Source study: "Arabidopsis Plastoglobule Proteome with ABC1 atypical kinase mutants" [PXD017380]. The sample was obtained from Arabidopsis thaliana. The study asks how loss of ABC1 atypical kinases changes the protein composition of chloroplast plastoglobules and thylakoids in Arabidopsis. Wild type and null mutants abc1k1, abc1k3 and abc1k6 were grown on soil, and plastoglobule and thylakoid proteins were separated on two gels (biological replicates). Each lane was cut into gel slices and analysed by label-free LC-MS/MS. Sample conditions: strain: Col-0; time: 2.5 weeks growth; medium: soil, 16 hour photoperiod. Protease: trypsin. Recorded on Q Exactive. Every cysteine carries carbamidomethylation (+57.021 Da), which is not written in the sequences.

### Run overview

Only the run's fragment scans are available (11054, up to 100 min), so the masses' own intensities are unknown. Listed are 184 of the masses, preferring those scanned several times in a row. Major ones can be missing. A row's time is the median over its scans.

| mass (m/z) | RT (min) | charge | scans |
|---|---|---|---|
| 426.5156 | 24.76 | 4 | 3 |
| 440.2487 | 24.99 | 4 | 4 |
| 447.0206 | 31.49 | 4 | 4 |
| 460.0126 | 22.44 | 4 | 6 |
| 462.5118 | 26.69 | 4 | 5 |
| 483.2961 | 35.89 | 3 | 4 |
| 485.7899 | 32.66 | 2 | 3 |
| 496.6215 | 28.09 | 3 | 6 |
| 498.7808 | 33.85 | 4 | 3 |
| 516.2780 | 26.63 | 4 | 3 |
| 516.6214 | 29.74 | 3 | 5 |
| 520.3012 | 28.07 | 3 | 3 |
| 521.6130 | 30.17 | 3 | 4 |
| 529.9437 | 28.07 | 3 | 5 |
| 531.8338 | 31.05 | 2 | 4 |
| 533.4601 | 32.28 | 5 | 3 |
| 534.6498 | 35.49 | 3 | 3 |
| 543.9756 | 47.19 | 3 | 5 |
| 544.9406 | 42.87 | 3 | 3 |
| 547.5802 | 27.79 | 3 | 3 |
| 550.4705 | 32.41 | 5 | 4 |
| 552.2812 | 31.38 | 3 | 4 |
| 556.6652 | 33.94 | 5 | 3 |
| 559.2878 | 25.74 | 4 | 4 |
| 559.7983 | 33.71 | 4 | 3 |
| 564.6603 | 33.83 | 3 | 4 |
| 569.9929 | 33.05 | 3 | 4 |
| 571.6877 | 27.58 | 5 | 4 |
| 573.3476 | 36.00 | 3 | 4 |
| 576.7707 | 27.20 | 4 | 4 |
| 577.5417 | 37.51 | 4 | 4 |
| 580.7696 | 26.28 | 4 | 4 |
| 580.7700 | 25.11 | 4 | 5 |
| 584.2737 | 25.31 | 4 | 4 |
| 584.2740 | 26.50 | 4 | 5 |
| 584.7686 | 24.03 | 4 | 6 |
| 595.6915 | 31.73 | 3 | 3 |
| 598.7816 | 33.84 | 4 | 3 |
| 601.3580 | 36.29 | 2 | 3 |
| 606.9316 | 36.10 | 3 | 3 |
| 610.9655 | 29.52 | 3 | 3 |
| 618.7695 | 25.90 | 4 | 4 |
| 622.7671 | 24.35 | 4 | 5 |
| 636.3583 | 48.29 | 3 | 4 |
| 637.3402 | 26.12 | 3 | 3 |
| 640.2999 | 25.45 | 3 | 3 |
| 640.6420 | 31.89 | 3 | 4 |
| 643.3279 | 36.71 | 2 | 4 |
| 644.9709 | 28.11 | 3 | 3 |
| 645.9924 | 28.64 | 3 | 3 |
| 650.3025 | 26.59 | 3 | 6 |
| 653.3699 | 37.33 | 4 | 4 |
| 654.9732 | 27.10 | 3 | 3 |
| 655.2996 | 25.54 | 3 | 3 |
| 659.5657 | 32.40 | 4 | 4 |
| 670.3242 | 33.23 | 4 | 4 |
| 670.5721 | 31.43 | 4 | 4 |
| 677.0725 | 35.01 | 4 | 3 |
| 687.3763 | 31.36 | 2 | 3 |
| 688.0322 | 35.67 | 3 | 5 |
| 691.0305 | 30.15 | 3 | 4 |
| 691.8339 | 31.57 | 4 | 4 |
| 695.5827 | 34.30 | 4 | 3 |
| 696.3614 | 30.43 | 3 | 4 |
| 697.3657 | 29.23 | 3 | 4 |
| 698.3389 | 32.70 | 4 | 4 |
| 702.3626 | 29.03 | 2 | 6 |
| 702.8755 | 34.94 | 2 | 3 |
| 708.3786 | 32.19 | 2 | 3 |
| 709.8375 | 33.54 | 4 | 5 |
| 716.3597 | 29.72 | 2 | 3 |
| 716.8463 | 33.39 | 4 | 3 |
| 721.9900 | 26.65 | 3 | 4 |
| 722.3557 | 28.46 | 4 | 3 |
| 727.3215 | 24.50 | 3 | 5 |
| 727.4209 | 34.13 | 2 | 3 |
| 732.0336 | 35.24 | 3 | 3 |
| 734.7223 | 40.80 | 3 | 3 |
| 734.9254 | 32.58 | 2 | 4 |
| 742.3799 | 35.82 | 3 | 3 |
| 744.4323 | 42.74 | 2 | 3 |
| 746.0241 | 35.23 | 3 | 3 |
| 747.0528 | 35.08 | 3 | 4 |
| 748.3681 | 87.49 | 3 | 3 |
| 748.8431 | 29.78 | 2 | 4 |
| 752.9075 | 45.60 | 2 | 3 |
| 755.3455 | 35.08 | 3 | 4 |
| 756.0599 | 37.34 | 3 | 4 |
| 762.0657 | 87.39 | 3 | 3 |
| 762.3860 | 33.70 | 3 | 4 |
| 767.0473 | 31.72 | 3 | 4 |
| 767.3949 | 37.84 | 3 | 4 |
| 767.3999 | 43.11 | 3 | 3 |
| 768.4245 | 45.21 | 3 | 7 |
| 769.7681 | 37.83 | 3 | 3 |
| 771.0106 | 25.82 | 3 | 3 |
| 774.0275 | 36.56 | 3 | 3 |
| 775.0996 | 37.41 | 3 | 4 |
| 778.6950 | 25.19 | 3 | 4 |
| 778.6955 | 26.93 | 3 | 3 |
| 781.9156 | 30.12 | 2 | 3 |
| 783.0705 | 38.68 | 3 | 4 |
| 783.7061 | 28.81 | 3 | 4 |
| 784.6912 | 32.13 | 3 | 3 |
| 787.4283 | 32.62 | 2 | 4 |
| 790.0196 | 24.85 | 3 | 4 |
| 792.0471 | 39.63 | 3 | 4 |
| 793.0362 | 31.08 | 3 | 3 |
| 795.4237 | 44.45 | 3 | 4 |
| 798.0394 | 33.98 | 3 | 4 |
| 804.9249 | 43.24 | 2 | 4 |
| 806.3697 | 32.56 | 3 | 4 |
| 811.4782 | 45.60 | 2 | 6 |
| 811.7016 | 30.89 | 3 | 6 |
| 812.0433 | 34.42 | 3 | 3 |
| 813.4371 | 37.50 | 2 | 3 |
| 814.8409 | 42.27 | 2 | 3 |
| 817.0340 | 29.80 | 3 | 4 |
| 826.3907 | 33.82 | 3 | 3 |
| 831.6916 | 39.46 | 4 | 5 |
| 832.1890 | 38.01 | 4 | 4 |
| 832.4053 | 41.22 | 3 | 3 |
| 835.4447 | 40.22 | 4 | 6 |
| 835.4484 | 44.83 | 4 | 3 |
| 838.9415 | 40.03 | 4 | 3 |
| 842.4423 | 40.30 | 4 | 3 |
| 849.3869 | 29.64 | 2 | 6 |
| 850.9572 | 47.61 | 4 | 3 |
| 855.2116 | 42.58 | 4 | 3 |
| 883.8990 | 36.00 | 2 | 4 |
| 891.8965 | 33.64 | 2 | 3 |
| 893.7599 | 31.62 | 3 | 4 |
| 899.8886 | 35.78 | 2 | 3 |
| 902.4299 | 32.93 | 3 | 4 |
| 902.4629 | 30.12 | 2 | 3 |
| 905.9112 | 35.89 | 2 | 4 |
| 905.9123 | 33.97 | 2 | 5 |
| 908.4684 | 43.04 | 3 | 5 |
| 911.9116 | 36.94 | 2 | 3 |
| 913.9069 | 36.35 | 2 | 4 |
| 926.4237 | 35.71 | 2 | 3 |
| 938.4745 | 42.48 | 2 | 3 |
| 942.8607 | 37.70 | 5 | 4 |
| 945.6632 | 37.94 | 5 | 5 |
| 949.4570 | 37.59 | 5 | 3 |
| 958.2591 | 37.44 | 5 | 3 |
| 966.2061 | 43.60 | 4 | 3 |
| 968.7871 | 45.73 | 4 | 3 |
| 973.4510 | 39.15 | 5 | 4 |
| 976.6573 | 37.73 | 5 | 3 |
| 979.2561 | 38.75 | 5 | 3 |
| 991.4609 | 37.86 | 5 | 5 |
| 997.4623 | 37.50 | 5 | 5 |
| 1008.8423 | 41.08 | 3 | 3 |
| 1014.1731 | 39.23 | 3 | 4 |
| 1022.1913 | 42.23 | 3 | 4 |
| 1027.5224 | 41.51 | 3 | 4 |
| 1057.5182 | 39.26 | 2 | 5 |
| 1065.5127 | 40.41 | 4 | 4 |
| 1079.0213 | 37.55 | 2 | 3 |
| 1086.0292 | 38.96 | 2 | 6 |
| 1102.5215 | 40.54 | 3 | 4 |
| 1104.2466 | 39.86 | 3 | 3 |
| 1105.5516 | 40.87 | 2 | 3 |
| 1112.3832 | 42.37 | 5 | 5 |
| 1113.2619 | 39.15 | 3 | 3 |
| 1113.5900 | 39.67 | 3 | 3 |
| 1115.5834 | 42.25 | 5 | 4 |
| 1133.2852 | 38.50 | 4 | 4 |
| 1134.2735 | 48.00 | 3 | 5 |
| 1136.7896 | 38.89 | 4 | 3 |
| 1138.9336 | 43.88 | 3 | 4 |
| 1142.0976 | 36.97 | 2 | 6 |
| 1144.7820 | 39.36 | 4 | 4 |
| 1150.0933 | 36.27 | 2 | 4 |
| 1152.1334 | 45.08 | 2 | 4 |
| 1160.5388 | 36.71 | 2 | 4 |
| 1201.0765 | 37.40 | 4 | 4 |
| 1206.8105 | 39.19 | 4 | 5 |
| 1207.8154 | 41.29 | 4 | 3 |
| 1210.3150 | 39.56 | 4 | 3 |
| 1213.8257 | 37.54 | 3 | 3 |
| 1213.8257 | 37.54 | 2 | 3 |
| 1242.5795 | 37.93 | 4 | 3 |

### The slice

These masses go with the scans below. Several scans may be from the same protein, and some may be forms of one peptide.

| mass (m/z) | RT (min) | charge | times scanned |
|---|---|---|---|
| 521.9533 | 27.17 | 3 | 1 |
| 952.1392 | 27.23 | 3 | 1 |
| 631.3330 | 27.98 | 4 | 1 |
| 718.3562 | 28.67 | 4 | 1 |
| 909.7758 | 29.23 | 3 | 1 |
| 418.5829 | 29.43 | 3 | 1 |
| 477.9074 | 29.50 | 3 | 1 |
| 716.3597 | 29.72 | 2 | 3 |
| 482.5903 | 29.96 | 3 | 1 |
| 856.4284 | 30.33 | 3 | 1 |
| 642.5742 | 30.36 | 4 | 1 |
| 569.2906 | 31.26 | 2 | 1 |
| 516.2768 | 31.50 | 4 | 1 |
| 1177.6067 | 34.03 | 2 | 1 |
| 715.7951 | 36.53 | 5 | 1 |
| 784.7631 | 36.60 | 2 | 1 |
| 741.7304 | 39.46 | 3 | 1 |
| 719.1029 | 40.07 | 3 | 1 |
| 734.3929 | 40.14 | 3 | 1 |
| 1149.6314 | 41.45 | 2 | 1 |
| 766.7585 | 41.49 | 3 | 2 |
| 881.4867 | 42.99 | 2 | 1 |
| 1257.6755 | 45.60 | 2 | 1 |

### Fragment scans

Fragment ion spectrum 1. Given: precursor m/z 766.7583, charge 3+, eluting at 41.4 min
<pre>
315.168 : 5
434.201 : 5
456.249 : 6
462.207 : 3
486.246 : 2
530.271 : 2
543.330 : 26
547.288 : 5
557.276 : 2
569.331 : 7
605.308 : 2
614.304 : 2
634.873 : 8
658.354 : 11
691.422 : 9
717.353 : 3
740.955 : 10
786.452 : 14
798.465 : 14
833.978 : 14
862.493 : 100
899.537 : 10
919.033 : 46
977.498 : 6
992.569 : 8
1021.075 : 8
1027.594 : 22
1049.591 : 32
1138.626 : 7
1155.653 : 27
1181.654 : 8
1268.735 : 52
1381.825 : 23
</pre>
Peak assignments:
* 543.33 = y5
* 658.35 = y6 +D
* 786.45 = y7 +K
* 899.54 = y8 +L
* 1027.59 = y9 +Q
* 1155.65 = y10 +Q
* 1268.74 = y11 +L
* 634.87 = y11^2
* 1381.83 = y12 +I
* 691.42 = y12^2
* 740.96 = y13^2 +V
* 798.47 = y14^2 +D
* 833.98 = y15^2 +A
* 862.49 = y16^2 +G
* 919.03 = y17^2 +L
* 992.57 = y18^2 +F
* 1021.08 = y19^2 +G
* 1049.59 = y20^2 +G
* 462.21 = b5
* 1138.63 = y10-17
* 569.33 = y10-18^2
* 557.28 = b6-18
* 614.30 = b7-18
Proposed peptides:
1) AEGGFLGADVILQQLKDGPTIR	0.99

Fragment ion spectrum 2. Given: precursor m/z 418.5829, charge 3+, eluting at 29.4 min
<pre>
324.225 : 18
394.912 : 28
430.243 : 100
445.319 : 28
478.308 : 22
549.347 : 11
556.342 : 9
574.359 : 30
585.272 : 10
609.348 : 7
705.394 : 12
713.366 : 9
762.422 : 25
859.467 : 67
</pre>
Peak assignments:
* 445.32 = y4
* 574.36 = y5 +E
* 705.39 = y6 +M
* 762.42 = y7 +G
* 859.47 = y8 +P
* 430.24 = y8^2
* 549.35 = b6
* 556.34 = y5-18
* 478.31 = internal PLIPG
* 585.27 = internal PGMEAV
* 609.35 = internal PLIPGM
Proposed peptides:
1) APLIPGMEAVKK	0.90

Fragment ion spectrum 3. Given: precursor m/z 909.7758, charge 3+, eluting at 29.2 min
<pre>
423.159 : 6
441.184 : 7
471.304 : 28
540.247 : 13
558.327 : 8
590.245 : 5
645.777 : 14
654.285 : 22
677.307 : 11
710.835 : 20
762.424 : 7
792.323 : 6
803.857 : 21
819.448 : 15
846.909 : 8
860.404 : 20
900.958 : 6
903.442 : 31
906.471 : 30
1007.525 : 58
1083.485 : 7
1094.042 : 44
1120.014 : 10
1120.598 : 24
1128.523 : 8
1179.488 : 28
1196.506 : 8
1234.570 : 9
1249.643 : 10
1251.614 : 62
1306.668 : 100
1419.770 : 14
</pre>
Peak assignments:
* 558.33 = y5
* 762.42 = y7 +GF
* 819.45 = y8 +G
* 906.47 = y9 +S
* 1007.53 = y10 +T
* 1120.60 = y11 +I
* 1249.64 = y12 +E
* 1306.67 = y13 +G
* 1419.77 = y14 +I
* 1094.04 = y21^2
* 1251.61 = y24^2 +SEV
* 540.25 = b5
* 677.31 = b6 +H
* 792.32 = b7 +D
* 1179.49 = b11
* 590.25 = b11^2
* 654.29 = b12^2 +K
* 710.84 = b13^2 +I
* 803.86 = b15^2 +GE
* 860.40 = b16^2 +I
* 1128.52 = b22^2
* 423.16 = b4-18
* 645.78 = b12-17^2
* 1120.01 = b22-17^2
* 903.44 = precursor-18^3
Proposed peptides:
1) SHSEVHDESGNKIGEITSGGFSPNLK as its M+1 isotope	0.99

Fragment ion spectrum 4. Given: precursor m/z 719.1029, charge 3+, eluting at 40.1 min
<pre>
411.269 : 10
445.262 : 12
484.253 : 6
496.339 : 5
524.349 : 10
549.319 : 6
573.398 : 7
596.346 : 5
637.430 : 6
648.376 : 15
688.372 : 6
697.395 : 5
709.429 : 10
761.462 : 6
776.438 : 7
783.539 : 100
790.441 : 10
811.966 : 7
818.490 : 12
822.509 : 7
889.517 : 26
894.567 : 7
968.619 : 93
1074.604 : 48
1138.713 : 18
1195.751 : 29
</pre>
Peak assignments:
* 573.40 = y5
* 783.54 = y7 +PL
* 968.62 = y9 +GQ
* 1138.71 = y11 +GI
* 1195.75 = y12 +G
* 648.38 = b6
* 761.46 = b7 +L
* 818.49 = b8 +G
* 889.52 = b9 +A
* 445.26 = b9^2
* 1074.60 = b12 +AGG
* 894.57 = y8-17
* 524.35 = internal PLSLL
* 637.43 = internal PLSLLI
Proposed peptides:
1) SYKVAVLGAAGGIGQPLSLLIK	0.90

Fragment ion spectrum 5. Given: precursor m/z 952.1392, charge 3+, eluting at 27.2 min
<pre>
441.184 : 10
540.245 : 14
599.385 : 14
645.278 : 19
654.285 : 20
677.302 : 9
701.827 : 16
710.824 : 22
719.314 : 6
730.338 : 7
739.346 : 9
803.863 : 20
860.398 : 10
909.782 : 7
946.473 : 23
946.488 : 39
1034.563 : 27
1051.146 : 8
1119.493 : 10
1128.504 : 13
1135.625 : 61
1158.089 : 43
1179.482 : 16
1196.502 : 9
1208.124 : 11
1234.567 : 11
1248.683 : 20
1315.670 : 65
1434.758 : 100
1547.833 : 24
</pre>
Peak assignments:
* 599.39 = y5
* 1034.56 = y10
* 1135.63 = y11 +T
* 1248.68 = y12 +I
* 1434.76 = y14 +GE
* 1547.83 = y15 +I
* 1158.09 = y22^2
* 1315.67 = y25^2 +SEV
* 540.25 = b5
* 677.30 = b6 +H
* 1179.48 = b11
* 654.29 = b12^2 +K
* 710.82 = b13^2 +I
* 739.35 = b14^2 +G
* 803.86 = b15^2 +E
* 860.40 = b16^2 +I
* 1128.50 = b22^2
* 645.28 = b12-18^2
* 701.83 = b13-18^2
* 730.34 = b14-18^2
* 1119.49 = b22-18^2
* 946.47 = precursor-17^3
Proposed peptides:
1) SHSEVHDESGNKIGEITSGGFSPNLKK	0.90

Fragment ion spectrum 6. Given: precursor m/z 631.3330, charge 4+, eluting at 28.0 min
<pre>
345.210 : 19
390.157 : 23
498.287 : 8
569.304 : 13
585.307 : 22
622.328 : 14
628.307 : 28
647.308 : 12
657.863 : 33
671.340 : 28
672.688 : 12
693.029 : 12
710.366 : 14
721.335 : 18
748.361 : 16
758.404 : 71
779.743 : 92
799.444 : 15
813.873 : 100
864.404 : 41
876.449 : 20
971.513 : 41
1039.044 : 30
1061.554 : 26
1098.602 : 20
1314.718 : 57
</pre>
Peak assignments:
* 345.21 = y3 +KPT
* 671.34 = y5 +YY
* 799.44 = y6 +K
* 971.51 = y8 +AT
* 1314.72 = y11 +PFV
* 657.86 = y11^2
* 1039.04 = y18^2
* 693.03 = y18^3
* 779.74 = y20^3 +PY
* 1061.55 = b10
* 647.31 = internal PYEGSI
Proposed peptides:
1) GKPYEGSITKM(ox)PFVATKYYKPT	0.90

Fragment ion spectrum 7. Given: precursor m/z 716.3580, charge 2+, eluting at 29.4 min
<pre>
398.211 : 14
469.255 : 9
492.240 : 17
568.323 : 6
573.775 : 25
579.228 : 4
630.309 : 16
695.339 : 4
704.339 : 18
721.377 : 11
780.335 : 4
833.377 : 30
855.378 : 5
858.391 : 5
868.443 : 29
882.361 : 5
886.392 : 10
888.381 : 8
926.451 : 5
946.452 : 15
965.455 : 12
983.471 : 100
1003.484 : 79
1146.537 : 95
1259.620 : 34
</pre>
Peak assignments:
* 398.21 = y4
* 469.26 = y5 +A
* 568.32 = y6 +V
* 721.38 = y7 +H(ox)
* 868.44 = y8 +F
* 983.47 = y9 +D
* 492.24 = y9^2
* 1146.54 = y10 +Y
* 573.78 = y10^2
* 1259.62 = y11 +L
* 630.31 = y11^2
* 704.34 = y7-17
* 965.46 = y9-18
Proposed peptides:
1) TALYDFH(ox)VAHGGK	0.90

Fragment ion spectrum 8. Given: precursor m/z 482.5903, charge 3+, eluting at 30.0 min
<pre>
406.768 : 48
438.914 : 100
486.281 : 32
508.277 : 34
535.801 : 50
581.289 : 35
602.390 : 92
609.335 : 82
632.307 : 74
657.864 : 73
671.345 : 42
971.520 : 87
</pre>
Against scan 6, the neutral mass is about 1076.55 Da lighter. Recurring here: scan 6's y5, y8 and y11^2.
Peak assignments:
* 508.28 = y4
* 671.35 = y5 +Y
* 971.52 = y8 +ATK
* 535.80 = y9^2 +V
* 609.34 = y10^2 +F
* 657.86 = y11^2 +P
Proposed peptides:
1) MPFVATKYYKPT	0.99

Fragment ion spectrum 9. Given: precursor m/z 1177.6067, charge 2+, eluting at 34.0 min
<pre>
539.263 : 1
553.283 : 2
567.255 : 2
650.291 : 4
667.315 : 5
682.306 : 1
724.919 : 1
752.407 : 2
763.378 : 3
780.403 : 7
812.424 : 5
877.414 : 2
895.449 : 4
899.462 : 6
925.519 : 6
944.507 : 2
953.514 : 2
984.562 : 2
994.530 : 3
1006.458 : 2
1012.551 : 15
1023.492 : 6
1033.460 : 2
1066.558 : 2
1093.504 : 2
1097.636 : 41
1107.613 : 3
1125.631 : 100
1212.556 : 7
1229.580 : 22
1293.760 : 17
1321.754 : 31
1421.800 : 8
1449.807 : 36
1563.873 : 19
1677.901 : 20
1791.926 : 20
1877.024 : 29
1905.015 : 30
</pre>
Peak assignments:
* 1033.46 = y9
* 1229.58 = y11 +PV
* 812.42 = b7
* 925.52 = b8 +L
* 1012.55 = b9 +S
* 1125.63 = b10 +L
* 1321.75 = b12 +PV
* 1449.81 = b13 +Q
* 1563.87 = b14 +N
* 1677.90 = b15 +N
* 1791.93 = b16 +N
* 1905.02 = b17 +I
* 1212.56 = y11-17
* 994.53 = b9-18
* 1107.61 = b10-18
* 944.51 = b17-17^2
* 1097.64 = a10
* 1293.76 = a12
* 1877.02 = a17
* 667.32 = internal PVQNNN
Proposed peptides:
1) LIEGQDRLSLPVQNNNINEST	0.99

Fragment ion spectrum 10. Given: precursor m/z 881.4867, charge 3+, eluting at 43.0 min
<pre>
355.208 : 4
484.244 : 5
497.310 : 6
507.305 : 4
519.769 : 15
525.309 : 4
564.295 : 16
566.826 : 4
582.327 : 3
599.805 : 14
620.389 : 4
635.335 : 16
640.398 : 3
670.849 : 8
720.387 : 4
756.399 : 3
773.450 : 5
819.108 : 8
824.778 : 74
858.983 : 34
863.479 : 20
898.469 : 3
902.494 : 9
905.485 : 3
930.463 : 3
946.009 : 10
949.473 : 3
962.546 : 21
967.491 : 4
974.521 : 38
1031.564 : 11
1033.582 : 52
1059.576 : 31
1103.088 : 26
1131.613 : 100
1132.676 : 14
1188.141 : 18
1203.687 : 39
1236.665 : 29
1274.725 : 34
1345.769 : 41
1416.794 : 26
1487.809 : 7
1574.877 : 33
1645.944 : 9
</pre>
Peak assignments:
* 507.31 = y4
* 620.39 = y5 +I
* 863.48 = y7 +NE
* 962.55 = y8 +V
* 1033.58 = y9 +A
* 566.83 = y10^2 +V
* 1203.69 = y11 +A
* 1274.73 = y12 +A
* 1345.77 = y13 +A
* 1416.79 = y14 +A
* 1574.88 = y16 +SA
* 858.98 = y18^2 +AA
* 902.49 = y19^2 +S
* 946.01 = y20^2 +S
* 974.52 = y21^2 +G
* 1059.58 = y23^2 +GL
* 1103.09 = y24^2 +S
* 1131.61 = y25^2 +G
* 1188.14 = y26^2 +L
* 1236.67 = y27^2 +P
* 824.78 = y27^3
* 525.31 = b6
* 582.33 = b7 +G
* 497.31 = a6
Proposed peptides:
1) GLPLGSGLGSSAASAAAAAVAVNEIFGRK	0.99

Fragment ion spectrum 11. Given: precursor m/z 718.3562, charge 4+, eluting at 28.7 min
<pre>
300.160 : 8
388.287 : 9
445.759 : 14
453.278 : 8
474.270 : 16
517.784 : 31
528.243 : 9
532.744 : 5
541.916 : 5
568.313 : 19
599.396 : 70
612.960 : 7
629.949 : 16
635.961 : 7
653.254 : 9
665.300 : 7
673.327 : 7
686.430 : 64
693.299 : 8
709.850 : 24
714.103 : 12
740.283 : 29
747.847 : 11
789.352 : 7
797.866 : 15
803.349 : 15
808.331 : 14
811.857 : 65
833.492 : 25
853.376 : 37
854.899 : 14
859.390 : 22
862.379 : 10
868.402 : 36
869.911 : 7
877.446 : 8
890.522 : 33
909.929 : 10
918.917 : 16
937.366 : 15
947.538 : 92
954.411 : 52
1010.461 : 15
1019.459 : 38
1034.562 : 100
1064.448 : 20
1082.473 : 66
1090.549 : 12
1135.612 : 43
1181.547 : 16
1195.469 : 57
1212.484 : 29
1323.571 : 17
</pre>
Peak assignments:
* 388.29 = y3 +LKK
* 599.40 = y5 +PN
* 686.43 = y6 +S
* 833.49 = y7 +F
* 890.52 = y8 +G
* 445.76 = y8^2
* 947.54 = y9 +G
* 474.27 = y9^2
* 1034.56 = y10 +S
* 517.78 = y10^2
* 1135.61 = y11 +T
* 568.31 = y11^2
* 693.30 = b6
* 808.33 = b7 +D
* 937.37 = b8 +E
* 1195.47 = b11 +SGN
* 1323.57 = b12 +K
* 811.86 = b15^2 +IGE
* 868.40 = b16^2 +I
* 918.92 = b17^2 +T
* 612.96 = b17^3
* 1019.46 = b20^2 +SGG
* 803.35 = b15-17^2
* 859.39 = b16-18^2
* 909.93 = b17-18^2
* 1010.46 = b20-18^2
* 665.30 = a6
* 714.10 = precursor-17^4
Proposed peptides:
1) SHSEVH(ox)DESGNKIGEITSGGFSPNLKK	0.35
2) SH(ox)SEVHDESGNKIGEITSGGFSPNLKK	0.35
Positional isomers that this scan does not fully resolve.

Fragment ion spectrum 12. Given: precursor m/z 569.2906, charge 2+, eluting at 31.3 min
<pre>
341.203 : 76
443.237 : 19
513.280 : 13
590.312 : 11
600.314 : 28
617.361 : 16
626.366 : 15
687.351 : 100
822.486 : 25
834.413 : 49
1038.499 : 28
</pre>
Peak assignments:
* 513.28 = y5
* 600.31 = y6 +S
* 687.35 = y7 +S
* 834.41 = y8 +F
* 1038.50 = y10 +GF
Proposed peptides:
1) VGFFSSGP(ox)PAR	0.35
2) VGFFSSGPP(ox)AR	0.35
Positional isomers that this scan does not fully resolve.

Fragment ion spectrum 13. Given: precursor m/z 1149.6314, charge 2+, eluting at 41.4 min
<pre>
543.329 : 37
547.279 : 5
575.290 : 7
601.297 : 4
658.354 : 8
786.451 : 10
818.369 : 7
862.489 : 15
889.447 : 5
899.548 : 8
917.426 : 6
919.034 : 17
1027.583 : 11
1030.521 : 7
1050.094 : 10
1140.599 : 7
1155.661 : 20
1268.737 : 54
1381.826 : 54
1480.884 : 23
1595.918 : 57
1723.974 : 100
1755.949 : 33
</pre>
Same neutral mass as scan 1, in a different charge state and at about the same time. Recurring here: that scan's y7, y8, y9, y10, y11, y12, y16^2 and y17^2.
Peak assignments:
* 543.33 = y5
* 658.35 = y6 +D
* 786.45 = y7 +K
* 899.55 = y8 +L
* 1027.58 = y9 +Q
* 1155.66 = y10 +Q
* 1268.74 = y11 +L
* 1381.83 = y12 +I
* 1480.88 = y13 +V
* 1595.92 = y14 +D
* 1723.97 = y16 +GA
* 862.49 = y16^2
* 919.03 = y17^2 +L
* 575.29 = b6
* 818.37 = b9 +GAD
* 917.43 = b10 +V
* 1030.52 = b11 +I
* 1755.95 = b17
* 889.45 = a10
Proposed peptides:
1) AEGGFLGADVILQQLKDGPTIR	0.99

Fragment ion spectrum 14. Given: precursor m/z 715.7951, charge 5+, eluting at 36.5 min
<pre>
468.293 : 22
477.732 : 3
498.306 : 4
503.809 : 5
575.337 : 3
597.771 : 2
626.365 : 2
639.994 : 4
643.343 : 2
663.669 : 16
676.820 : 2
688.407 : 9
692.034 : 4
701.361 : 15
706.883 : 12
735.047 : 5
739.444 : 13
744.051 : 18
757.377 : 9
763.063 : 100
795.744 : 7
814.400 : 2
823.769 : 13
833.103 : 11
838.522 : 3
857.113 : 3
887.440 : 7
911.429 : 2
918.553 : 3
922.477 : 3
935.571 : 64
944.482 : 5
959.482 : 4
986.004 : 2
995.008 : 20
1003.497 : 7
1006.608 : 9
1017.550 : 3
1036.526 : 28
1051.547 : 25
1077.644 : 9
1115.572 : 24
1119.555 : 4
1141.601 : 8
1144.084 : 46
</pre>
Peak assignments:
* 498.31 = y4
* 626.37 = y5 +Q
* 739.44 = y6 +L
* 838.52 = y7 +V
* 935.57 = y8 +P
* 468.29 = y8^2
* 1006.61 = y9 +A
* 503.81 = y9^2
* 1077.64 = y10 +A
* 477.73 = b9^2
* 959.48 = b17^2
* 639.99 = b17^3
* 995.01 = b18^2 +A
* 663.67 = b18^3
* 1051.55 = b19^2 +L
* 701.36 = b19^3
* 1115.57 = b20^2 +Q
* 744.05 = b20^3
* 1144.08 = b21^2 +G
* 763.06 = b21^3
* 833.10 = b23^3 +PL
* 918.55 = y8-17
* 986.00 = b18-18^2
Proposed peptides:
1) SKGGDVSWHIHDERSLLALQGPLAAPVLQHLTK as its M+1 isotope	0.90

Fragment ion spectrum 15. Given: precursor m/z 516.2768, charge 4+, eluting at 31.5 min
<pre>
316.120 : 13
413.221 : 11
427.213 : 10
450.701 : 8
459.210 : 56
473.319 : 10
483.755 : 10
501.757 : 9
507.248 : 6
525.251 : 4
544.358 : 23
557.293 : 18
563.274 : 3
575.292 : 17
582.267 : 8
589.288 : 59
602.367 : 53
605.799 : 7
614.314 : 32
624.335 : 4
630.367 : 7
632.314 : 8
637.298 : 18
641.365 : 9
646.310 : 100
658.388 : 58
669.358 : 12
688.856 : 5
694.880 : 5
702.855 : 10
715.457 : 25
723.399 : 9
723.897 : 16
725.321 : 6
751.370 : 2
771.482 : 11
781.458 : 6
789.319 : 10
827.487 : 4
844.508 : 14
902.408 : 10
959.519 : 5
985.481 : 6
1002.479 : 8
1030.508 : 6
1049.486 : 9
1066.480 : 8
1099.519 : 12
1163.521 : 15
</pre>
Peak assignments:
* 658.39 = y6
* 771.48 = y7 +I
* 459.21 = b8^2
* 1030.51 = b9 +L
* 589.29 = b10^2 +F
* 646.31 = b11^2 +N
* 702.86 = b12^2 +I
* 641.37 = y6-17
* 669.36 = b6-18
* 450.70 = b8-17^2
* 507.25 = b9-17^2
* 637.30 = b11-18^2
* 751.37 = b13-17^2
Proposed peptides:
1) KPGM(ox)TRDDLFNINANIVK	0.90

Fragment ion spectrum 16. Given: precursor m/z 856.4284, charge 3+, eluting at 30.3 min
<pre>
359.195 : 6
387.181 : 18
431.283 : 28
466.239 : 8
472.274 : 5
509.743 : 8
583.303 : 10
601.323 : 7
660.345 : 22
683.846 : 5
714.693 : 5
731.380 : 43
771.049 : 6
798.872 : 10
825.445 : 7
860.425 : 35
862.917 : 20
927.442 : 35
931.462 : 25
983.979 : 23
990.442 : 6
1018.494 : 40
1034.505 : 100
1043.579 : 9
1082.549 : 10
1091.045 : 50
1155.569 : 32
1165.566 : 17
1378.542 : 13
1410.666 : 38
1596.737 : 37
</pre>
Peak assignments:
* 660.35 = y6
* 731.38 = y7 +A
* 860.43 = y8 +E
* 931.46 = y9 +A
* 466.24 = y9^2
* 1018.49 = y10 +S
* 1165.57 = y11 +F
* 1410.67 = y14 +GST
* 1596.74 = y16 +AD
* 798.87 = y16^2
* 862.92 = y17^2 +K
* 927.44 = y18^2 +E
* 983.98 = y19^2 +I
* 1034.51 = y20^2 +T
* 1091.05 = y21^2 +I
* 1155.57 = y22^2 +E
* 601.32 = b6
* 825.45 = b8-18
Proposed peptides:
1) GTVEITIEKADGSTFSAEAGGDQRK	0.99

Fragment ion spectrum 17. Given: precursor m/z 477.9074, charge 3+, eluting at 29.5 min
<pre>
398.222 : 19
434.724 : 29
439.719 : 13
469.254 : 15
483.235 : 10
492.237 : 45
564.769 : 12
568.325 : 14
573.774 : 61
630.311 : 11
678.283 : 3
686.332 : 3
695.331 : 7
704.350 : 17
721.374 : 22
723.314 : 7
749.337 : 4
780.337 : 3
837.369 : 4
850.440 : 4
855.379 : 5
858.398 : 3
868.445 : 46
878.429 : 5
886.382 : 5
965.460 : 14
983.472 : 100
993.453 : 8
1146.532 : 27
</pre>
Same neutral mass as scan 7, at another charge and at about the same time. The peaks in common include that scan's y6, y7, y8, y9, y9^2, y10, y10^2 and y11^2.
Peak assignments:
* 398.22 = y4
* 469.25 = y5 +A
* 568.33 = y6 +V
* 721.37 = y7 +H(ox)
* 868.45 = y8 +F
* 434.72 = y8^2
* 983.47 = y9 +D
* 492.24 = y9^2
* 1146.53 = y10 +Y
* 573.77 = y10^2
* 630.31 = y11^2 +L
* 704.35 = y7-17
* 965.46 = y9-18
* 483.24 = y9-18^2
* 564.77 = y10-18^2
Proposed peptides:
1) TALYDFH(ox)VAHGGK	0.90

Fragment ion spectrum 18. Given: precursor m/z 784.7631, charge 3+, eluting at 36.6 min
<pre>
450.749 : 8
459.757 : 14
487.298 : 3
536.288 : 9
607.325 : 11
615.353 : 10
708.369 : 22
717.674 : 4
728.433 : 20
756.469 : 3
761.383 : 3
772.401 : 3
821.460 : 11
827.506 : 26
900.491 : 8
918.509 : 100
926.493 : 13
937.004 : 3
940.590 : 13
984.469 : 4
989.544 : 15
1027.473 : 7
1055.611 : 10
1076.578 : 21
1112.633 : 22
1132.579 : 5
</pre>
Peak assignments:
* 536.29 = y5
* 607.33 = y6 +A
* 708.37 = y7 +T
* 821.46 = y8 +L
* 918.51 = y9 +P
* 459.76 = y9^2
* 989.54 = y10 +A
* 1076.58 = y11 +S
* 615.35 = b6
* 728.43 = b7 +I
* 827.51 = b8 +V
* 940.59 = b9 +I
* 1055.61 = b10 +D
* 1112.63 = b11 +G
* 937.00 = b19^2
* 900.49 = y9-18
* 450.75 = y9-18^2
Proposed peptides:
1) KSATVQIVIDGYSAPLTAGNFAK as its M+1 isotope	0.99

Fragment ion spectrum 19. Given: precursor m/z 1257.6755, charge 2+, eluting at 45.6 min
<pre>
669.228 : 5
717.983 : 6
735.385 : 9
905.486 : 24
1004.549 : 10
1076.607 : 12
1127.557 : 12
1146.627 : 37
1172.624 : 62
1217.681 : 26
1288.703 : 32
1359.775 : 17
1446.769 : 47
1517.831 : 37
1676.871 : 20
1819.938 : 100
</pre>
Relative to scan 10, this peptide measures about 128.10 Da lighter. Shifted by that mass: that scan's y7 to 735.39 (y6 here), y9 to 905.49 (y8 here), y12 to 1146.63 (y11 here), y13 to 1217.68 (y12 here), y14 to 1288.70 (y13 here).
Peak assignments:
* 735.39 = y6
* 905.49 = y8 +AV
* 1004.55 = y9 +V
* 1146.63 = y11 +AA
* 1217.68 = y12 +A
* 1288.70 = y13 +A
* 1446.77 = y15 +SA
* 1517.83 = y16 +A
* 1819.94 = y20
* 1172.62 = y26^2
Proposed peptides:
1) GLPLGSGLGSSAASAAAAAVAVNEIFGR	0.90

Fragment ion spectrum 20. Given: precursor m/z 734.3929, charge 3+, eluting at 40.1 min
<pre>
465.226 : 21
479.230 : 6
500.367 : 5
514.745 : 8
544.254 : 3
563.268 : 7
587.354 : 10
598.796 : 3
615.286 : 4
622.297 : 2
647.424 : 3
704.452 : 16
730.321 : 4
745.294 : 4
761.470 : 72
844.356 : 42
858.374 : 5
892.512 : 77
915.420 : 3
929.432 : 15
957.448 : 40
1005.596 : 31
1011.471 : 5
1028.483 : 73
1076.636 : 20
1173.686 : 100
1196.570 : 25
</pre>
Peak assignments:
* 647.42 = y5
* 704.45 = y6 +G
* 761.47 = y7 +G
* 892.51 = y8 +M
* 1005.60 = y9 +I
* 1076.64 = y10 +A
* 1173.69 = y11 +P
* 587.35 = y11^2
* 544.25 = b5
* 615.29 = b6 +A
* 730.32 = b7 +D
* 844.36 = b8 +N
* 957.45 = b9 +I
* 479.23 = b9^2
* 1028.48 = b10 +A
* 514.75 = b10^2
* 563.27 = b11^2 +P
* 1196.57 = b12 +A
* 598.80 = b12^2
* 1011.47 = b10-17
Proposed peptides:
1) VSGYHADNIAPAIMGGFVLIR	0.99

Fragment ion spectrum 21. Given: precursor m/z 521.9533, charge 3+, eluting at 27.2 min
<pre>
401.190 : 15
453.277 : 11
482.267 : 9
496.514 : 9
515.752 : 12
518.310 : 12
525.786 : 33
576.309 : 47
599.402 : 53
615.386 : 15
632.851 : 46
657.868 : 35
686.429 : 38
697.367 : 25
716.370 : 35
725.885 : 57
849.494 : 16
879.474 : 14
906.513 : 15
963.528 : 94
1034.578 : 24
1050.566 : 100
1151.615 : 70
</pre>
Peak assignments:
* 615.39 = y5
* 849.49 = y7 +FS
* 906.51 = y8 +G
* 963.53 = y9 +G
* 482.27 = y9^2
* 1050.57 = y10 +S
* 525.79 = y10^2
* 1151.62 = y11 +T
* 576.31 = y11^2
* 632.85 = y12^2 +I
* 697.37 = y13^2 +E
* 725.89 = y14^2 +G
Proposed peptides:
1) IGEITSGGFSP(ox)NLKK	0.65

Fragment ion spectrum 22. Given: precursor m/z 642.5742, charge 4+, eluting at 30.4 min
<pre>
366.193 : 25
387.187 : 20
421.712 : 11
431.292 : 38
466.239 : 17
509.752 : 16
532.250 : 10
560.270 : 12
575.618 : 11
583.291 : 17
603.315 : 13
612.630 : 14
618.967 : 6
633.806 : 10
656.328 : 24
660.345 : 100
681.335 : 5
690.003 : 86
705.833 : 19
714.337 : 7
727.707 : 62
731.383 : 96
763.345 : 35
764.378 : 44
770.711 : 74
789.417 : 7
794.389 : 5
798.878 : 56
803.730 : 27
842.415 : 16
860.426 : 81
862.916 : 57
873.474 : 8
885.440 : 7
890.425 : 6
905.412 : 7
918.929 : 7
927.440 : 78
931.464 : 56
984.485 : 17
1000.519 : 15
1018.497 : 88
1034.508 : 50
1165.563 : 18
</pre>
Same neutral mass as scan 16, at another charge and at about the same time. Recurring here: scan 16's y9, y9^2, y10, y11, y16^2, y17^2, y18^2 and y20^2.
Peak assignments:
* 603.32 = y5
* 660.35 = y6 +G
* 731.38 = y7 +A
* 366.19 = y7^2
* 860.43 = y8 +E
* 931.46 = y9 +A
* 466.24 = y9^2
* 1018.50 = y10 +S
* 509.75 = y10^2
* 1165.56 = y11 +F
* 583.29 = y11^2
* 633.81 = y12^2 +T
* 705.83 = y14^2 +GS
* 763.35 = y15^2 +D
* 798.88 = y16^2 +A
* 862.92 = y17^2 +K
* 575.62 = y17^3
* 927.44 = y18^2 +E
* 656.33 = y19^3 +I
* 1034.51 = y20^2 +T
* 690.00 = y20^3
* 727.71 = y21^3 +I
* 770.71 = y22^3 +E
* 803.73 = y23^3 +V
* 387.19 = b4
* 918.93 = b18^2
* 842.42 = y8-18
* 421.71 = y8-18^2
Proposed peptides:
1) GTVEITIEKADGSTFSAEAGGDQRK	0.99

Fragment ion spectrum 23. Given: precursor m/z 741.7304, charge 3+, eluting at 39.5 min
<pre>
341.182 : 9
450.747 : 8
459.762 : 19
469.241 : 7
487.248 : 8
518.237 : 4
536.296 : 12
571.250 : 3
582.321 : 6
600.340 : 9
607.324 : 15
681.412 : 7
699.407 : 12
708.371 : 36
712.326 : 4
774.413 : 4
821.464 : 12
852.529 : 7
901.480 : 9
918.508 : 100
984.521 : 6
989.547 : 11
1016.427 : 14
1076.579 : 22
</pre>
Peak assignments:
* 607.32 = y6
* 708.37 = y7 +T
* 821.46 = y8 +L
* 918.51 = y9 +P
* 459.76 = y9^2
* 989.55 = y10 +A
* 1076.58 = y11 +S
* 487.25 = b5
* 600.34 = b6 +I
* 699.41 = b7 +V
* 901.48 = y9-17
* 450.75 = y9-18^2
* 341.18 = b4-18
* 469.24 = b5-18
* 582.32 = b6-18
Proposed peptides:
1) SATVQIVIDGYSAPLTAGNFAK	0.90

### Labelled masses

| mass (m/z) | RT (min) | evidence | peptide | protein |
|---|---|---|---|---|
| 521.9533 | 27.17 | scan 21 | IGEITSGGFSP(ox)NLKK (uncertain) | GDCST, if the peptide is right |
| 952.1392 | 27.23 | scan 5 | SHSEVHDESGNKIGEITSGGFSPNLKK | GDCST |
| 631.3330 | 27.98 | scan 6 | GKPYEGSITKM(ox)PFVATKYYKPT | GDCST |
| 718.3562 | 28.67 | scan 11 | SHSEVH(ox)DESGNKIGEITSGGFSPNLKK (only a guess) | GDCST, if the peptide is right |
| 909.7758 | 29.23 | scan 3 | SHSEVHDESGNKIGEITSGGFSPNLK as its M+1 isotope | GDCST |
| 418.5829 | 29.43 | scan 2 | APLIPGMEAVKK | HSK |
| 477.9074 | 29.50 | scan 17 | TALYDFH(ox)VAHGGK | GDCST |
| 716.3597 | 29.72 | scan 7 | TALYDFH(ox)VAHGGK | GDCST |
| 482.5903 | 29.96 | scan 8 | MPFVATKYYKPT | GDCST |
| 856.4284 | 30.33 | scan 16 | GTVEITIEKADGSTFSAEAGGDQRK | CYP37 |
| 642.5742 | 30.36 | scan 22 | GTVEITIEKADGSTFSAEAGGDQRK | CYP37 |
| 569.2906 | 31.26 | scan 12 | VGFFSSGP(ox)PAR (only a guess) | GDCST, if the peptide is right |
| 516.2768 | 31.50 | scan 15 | KPGM(ox)TRDDLFNINANIVK | At3g47520 |
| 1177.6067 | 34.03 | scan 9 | LIEGQDRLSLPVQNNNINEST | CYP37 |
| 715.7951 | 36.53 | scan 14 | SKGGDVSWHIHDERSLLALQGPLAAPVLQHLTK as its M+1 isotope | GDCST |
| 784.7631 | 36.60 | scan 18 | KSATVQIVIDGYSAPLTAGNFAK as its M+1 isotope | CYP37 |
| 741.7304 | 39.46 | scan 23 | SATVQIVIDGYSAPLTAGNFAK | CYP37 |
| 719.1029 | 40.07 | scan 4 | SYKVAVLGAAGGIGQPLSLLIK | At3g47520 |
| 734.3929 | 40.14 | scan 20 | VSGYHADNIAPAIMGGFVLIR | HSK |
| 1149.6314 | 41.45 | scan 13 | AEGGFLGADVILQQLKDGPTIR | GDCST |
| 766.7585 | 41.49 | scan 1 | AEGGFLGADVILQQLKDGPTIR | GDCST |
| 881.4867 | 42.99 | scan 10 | GLPLGSGLGSSAASAAAAAVAVNEIFGRK | HSK |
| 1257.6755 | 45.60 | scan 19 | GLPLGSGLGSSAASAAAAAVAVNEIFGR | HSK |

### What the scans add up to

- Scans 1, 3, 5, 6, 7, 8, 13, 14 and 17: 7 peptides of Aminomethyltransferase, mitochondrial (GDCST, O65396). These scans cover residues 39-51, 168-200, 303-324, 337-363 and 387-408 of its 408 residues. Scans 11, 12 and 21 may belong here too.
- Scans 2, 10, 19 and 20: 4 peptides of Homoserine kinase (HSK, Q8L7R2). These scans cover residues 142-170, 187-207 and 291-302 of its 370 residues.
- Scans 4 and 15: 2 peptides of Malate dehydrogenase, chloroplastic (At3g47520, Q9SN86). These scans cover residues 82-103 and 163-180 of its 403 residues.
- Scans 9, 16, 18, 22 and 23: 4 peptides of Peptidyl-prolyl cis-trans isomerase CYP37, chloroplastic (CYP37, P82869). These scans cover residues 265-311 and 446-466 of its 466 residues.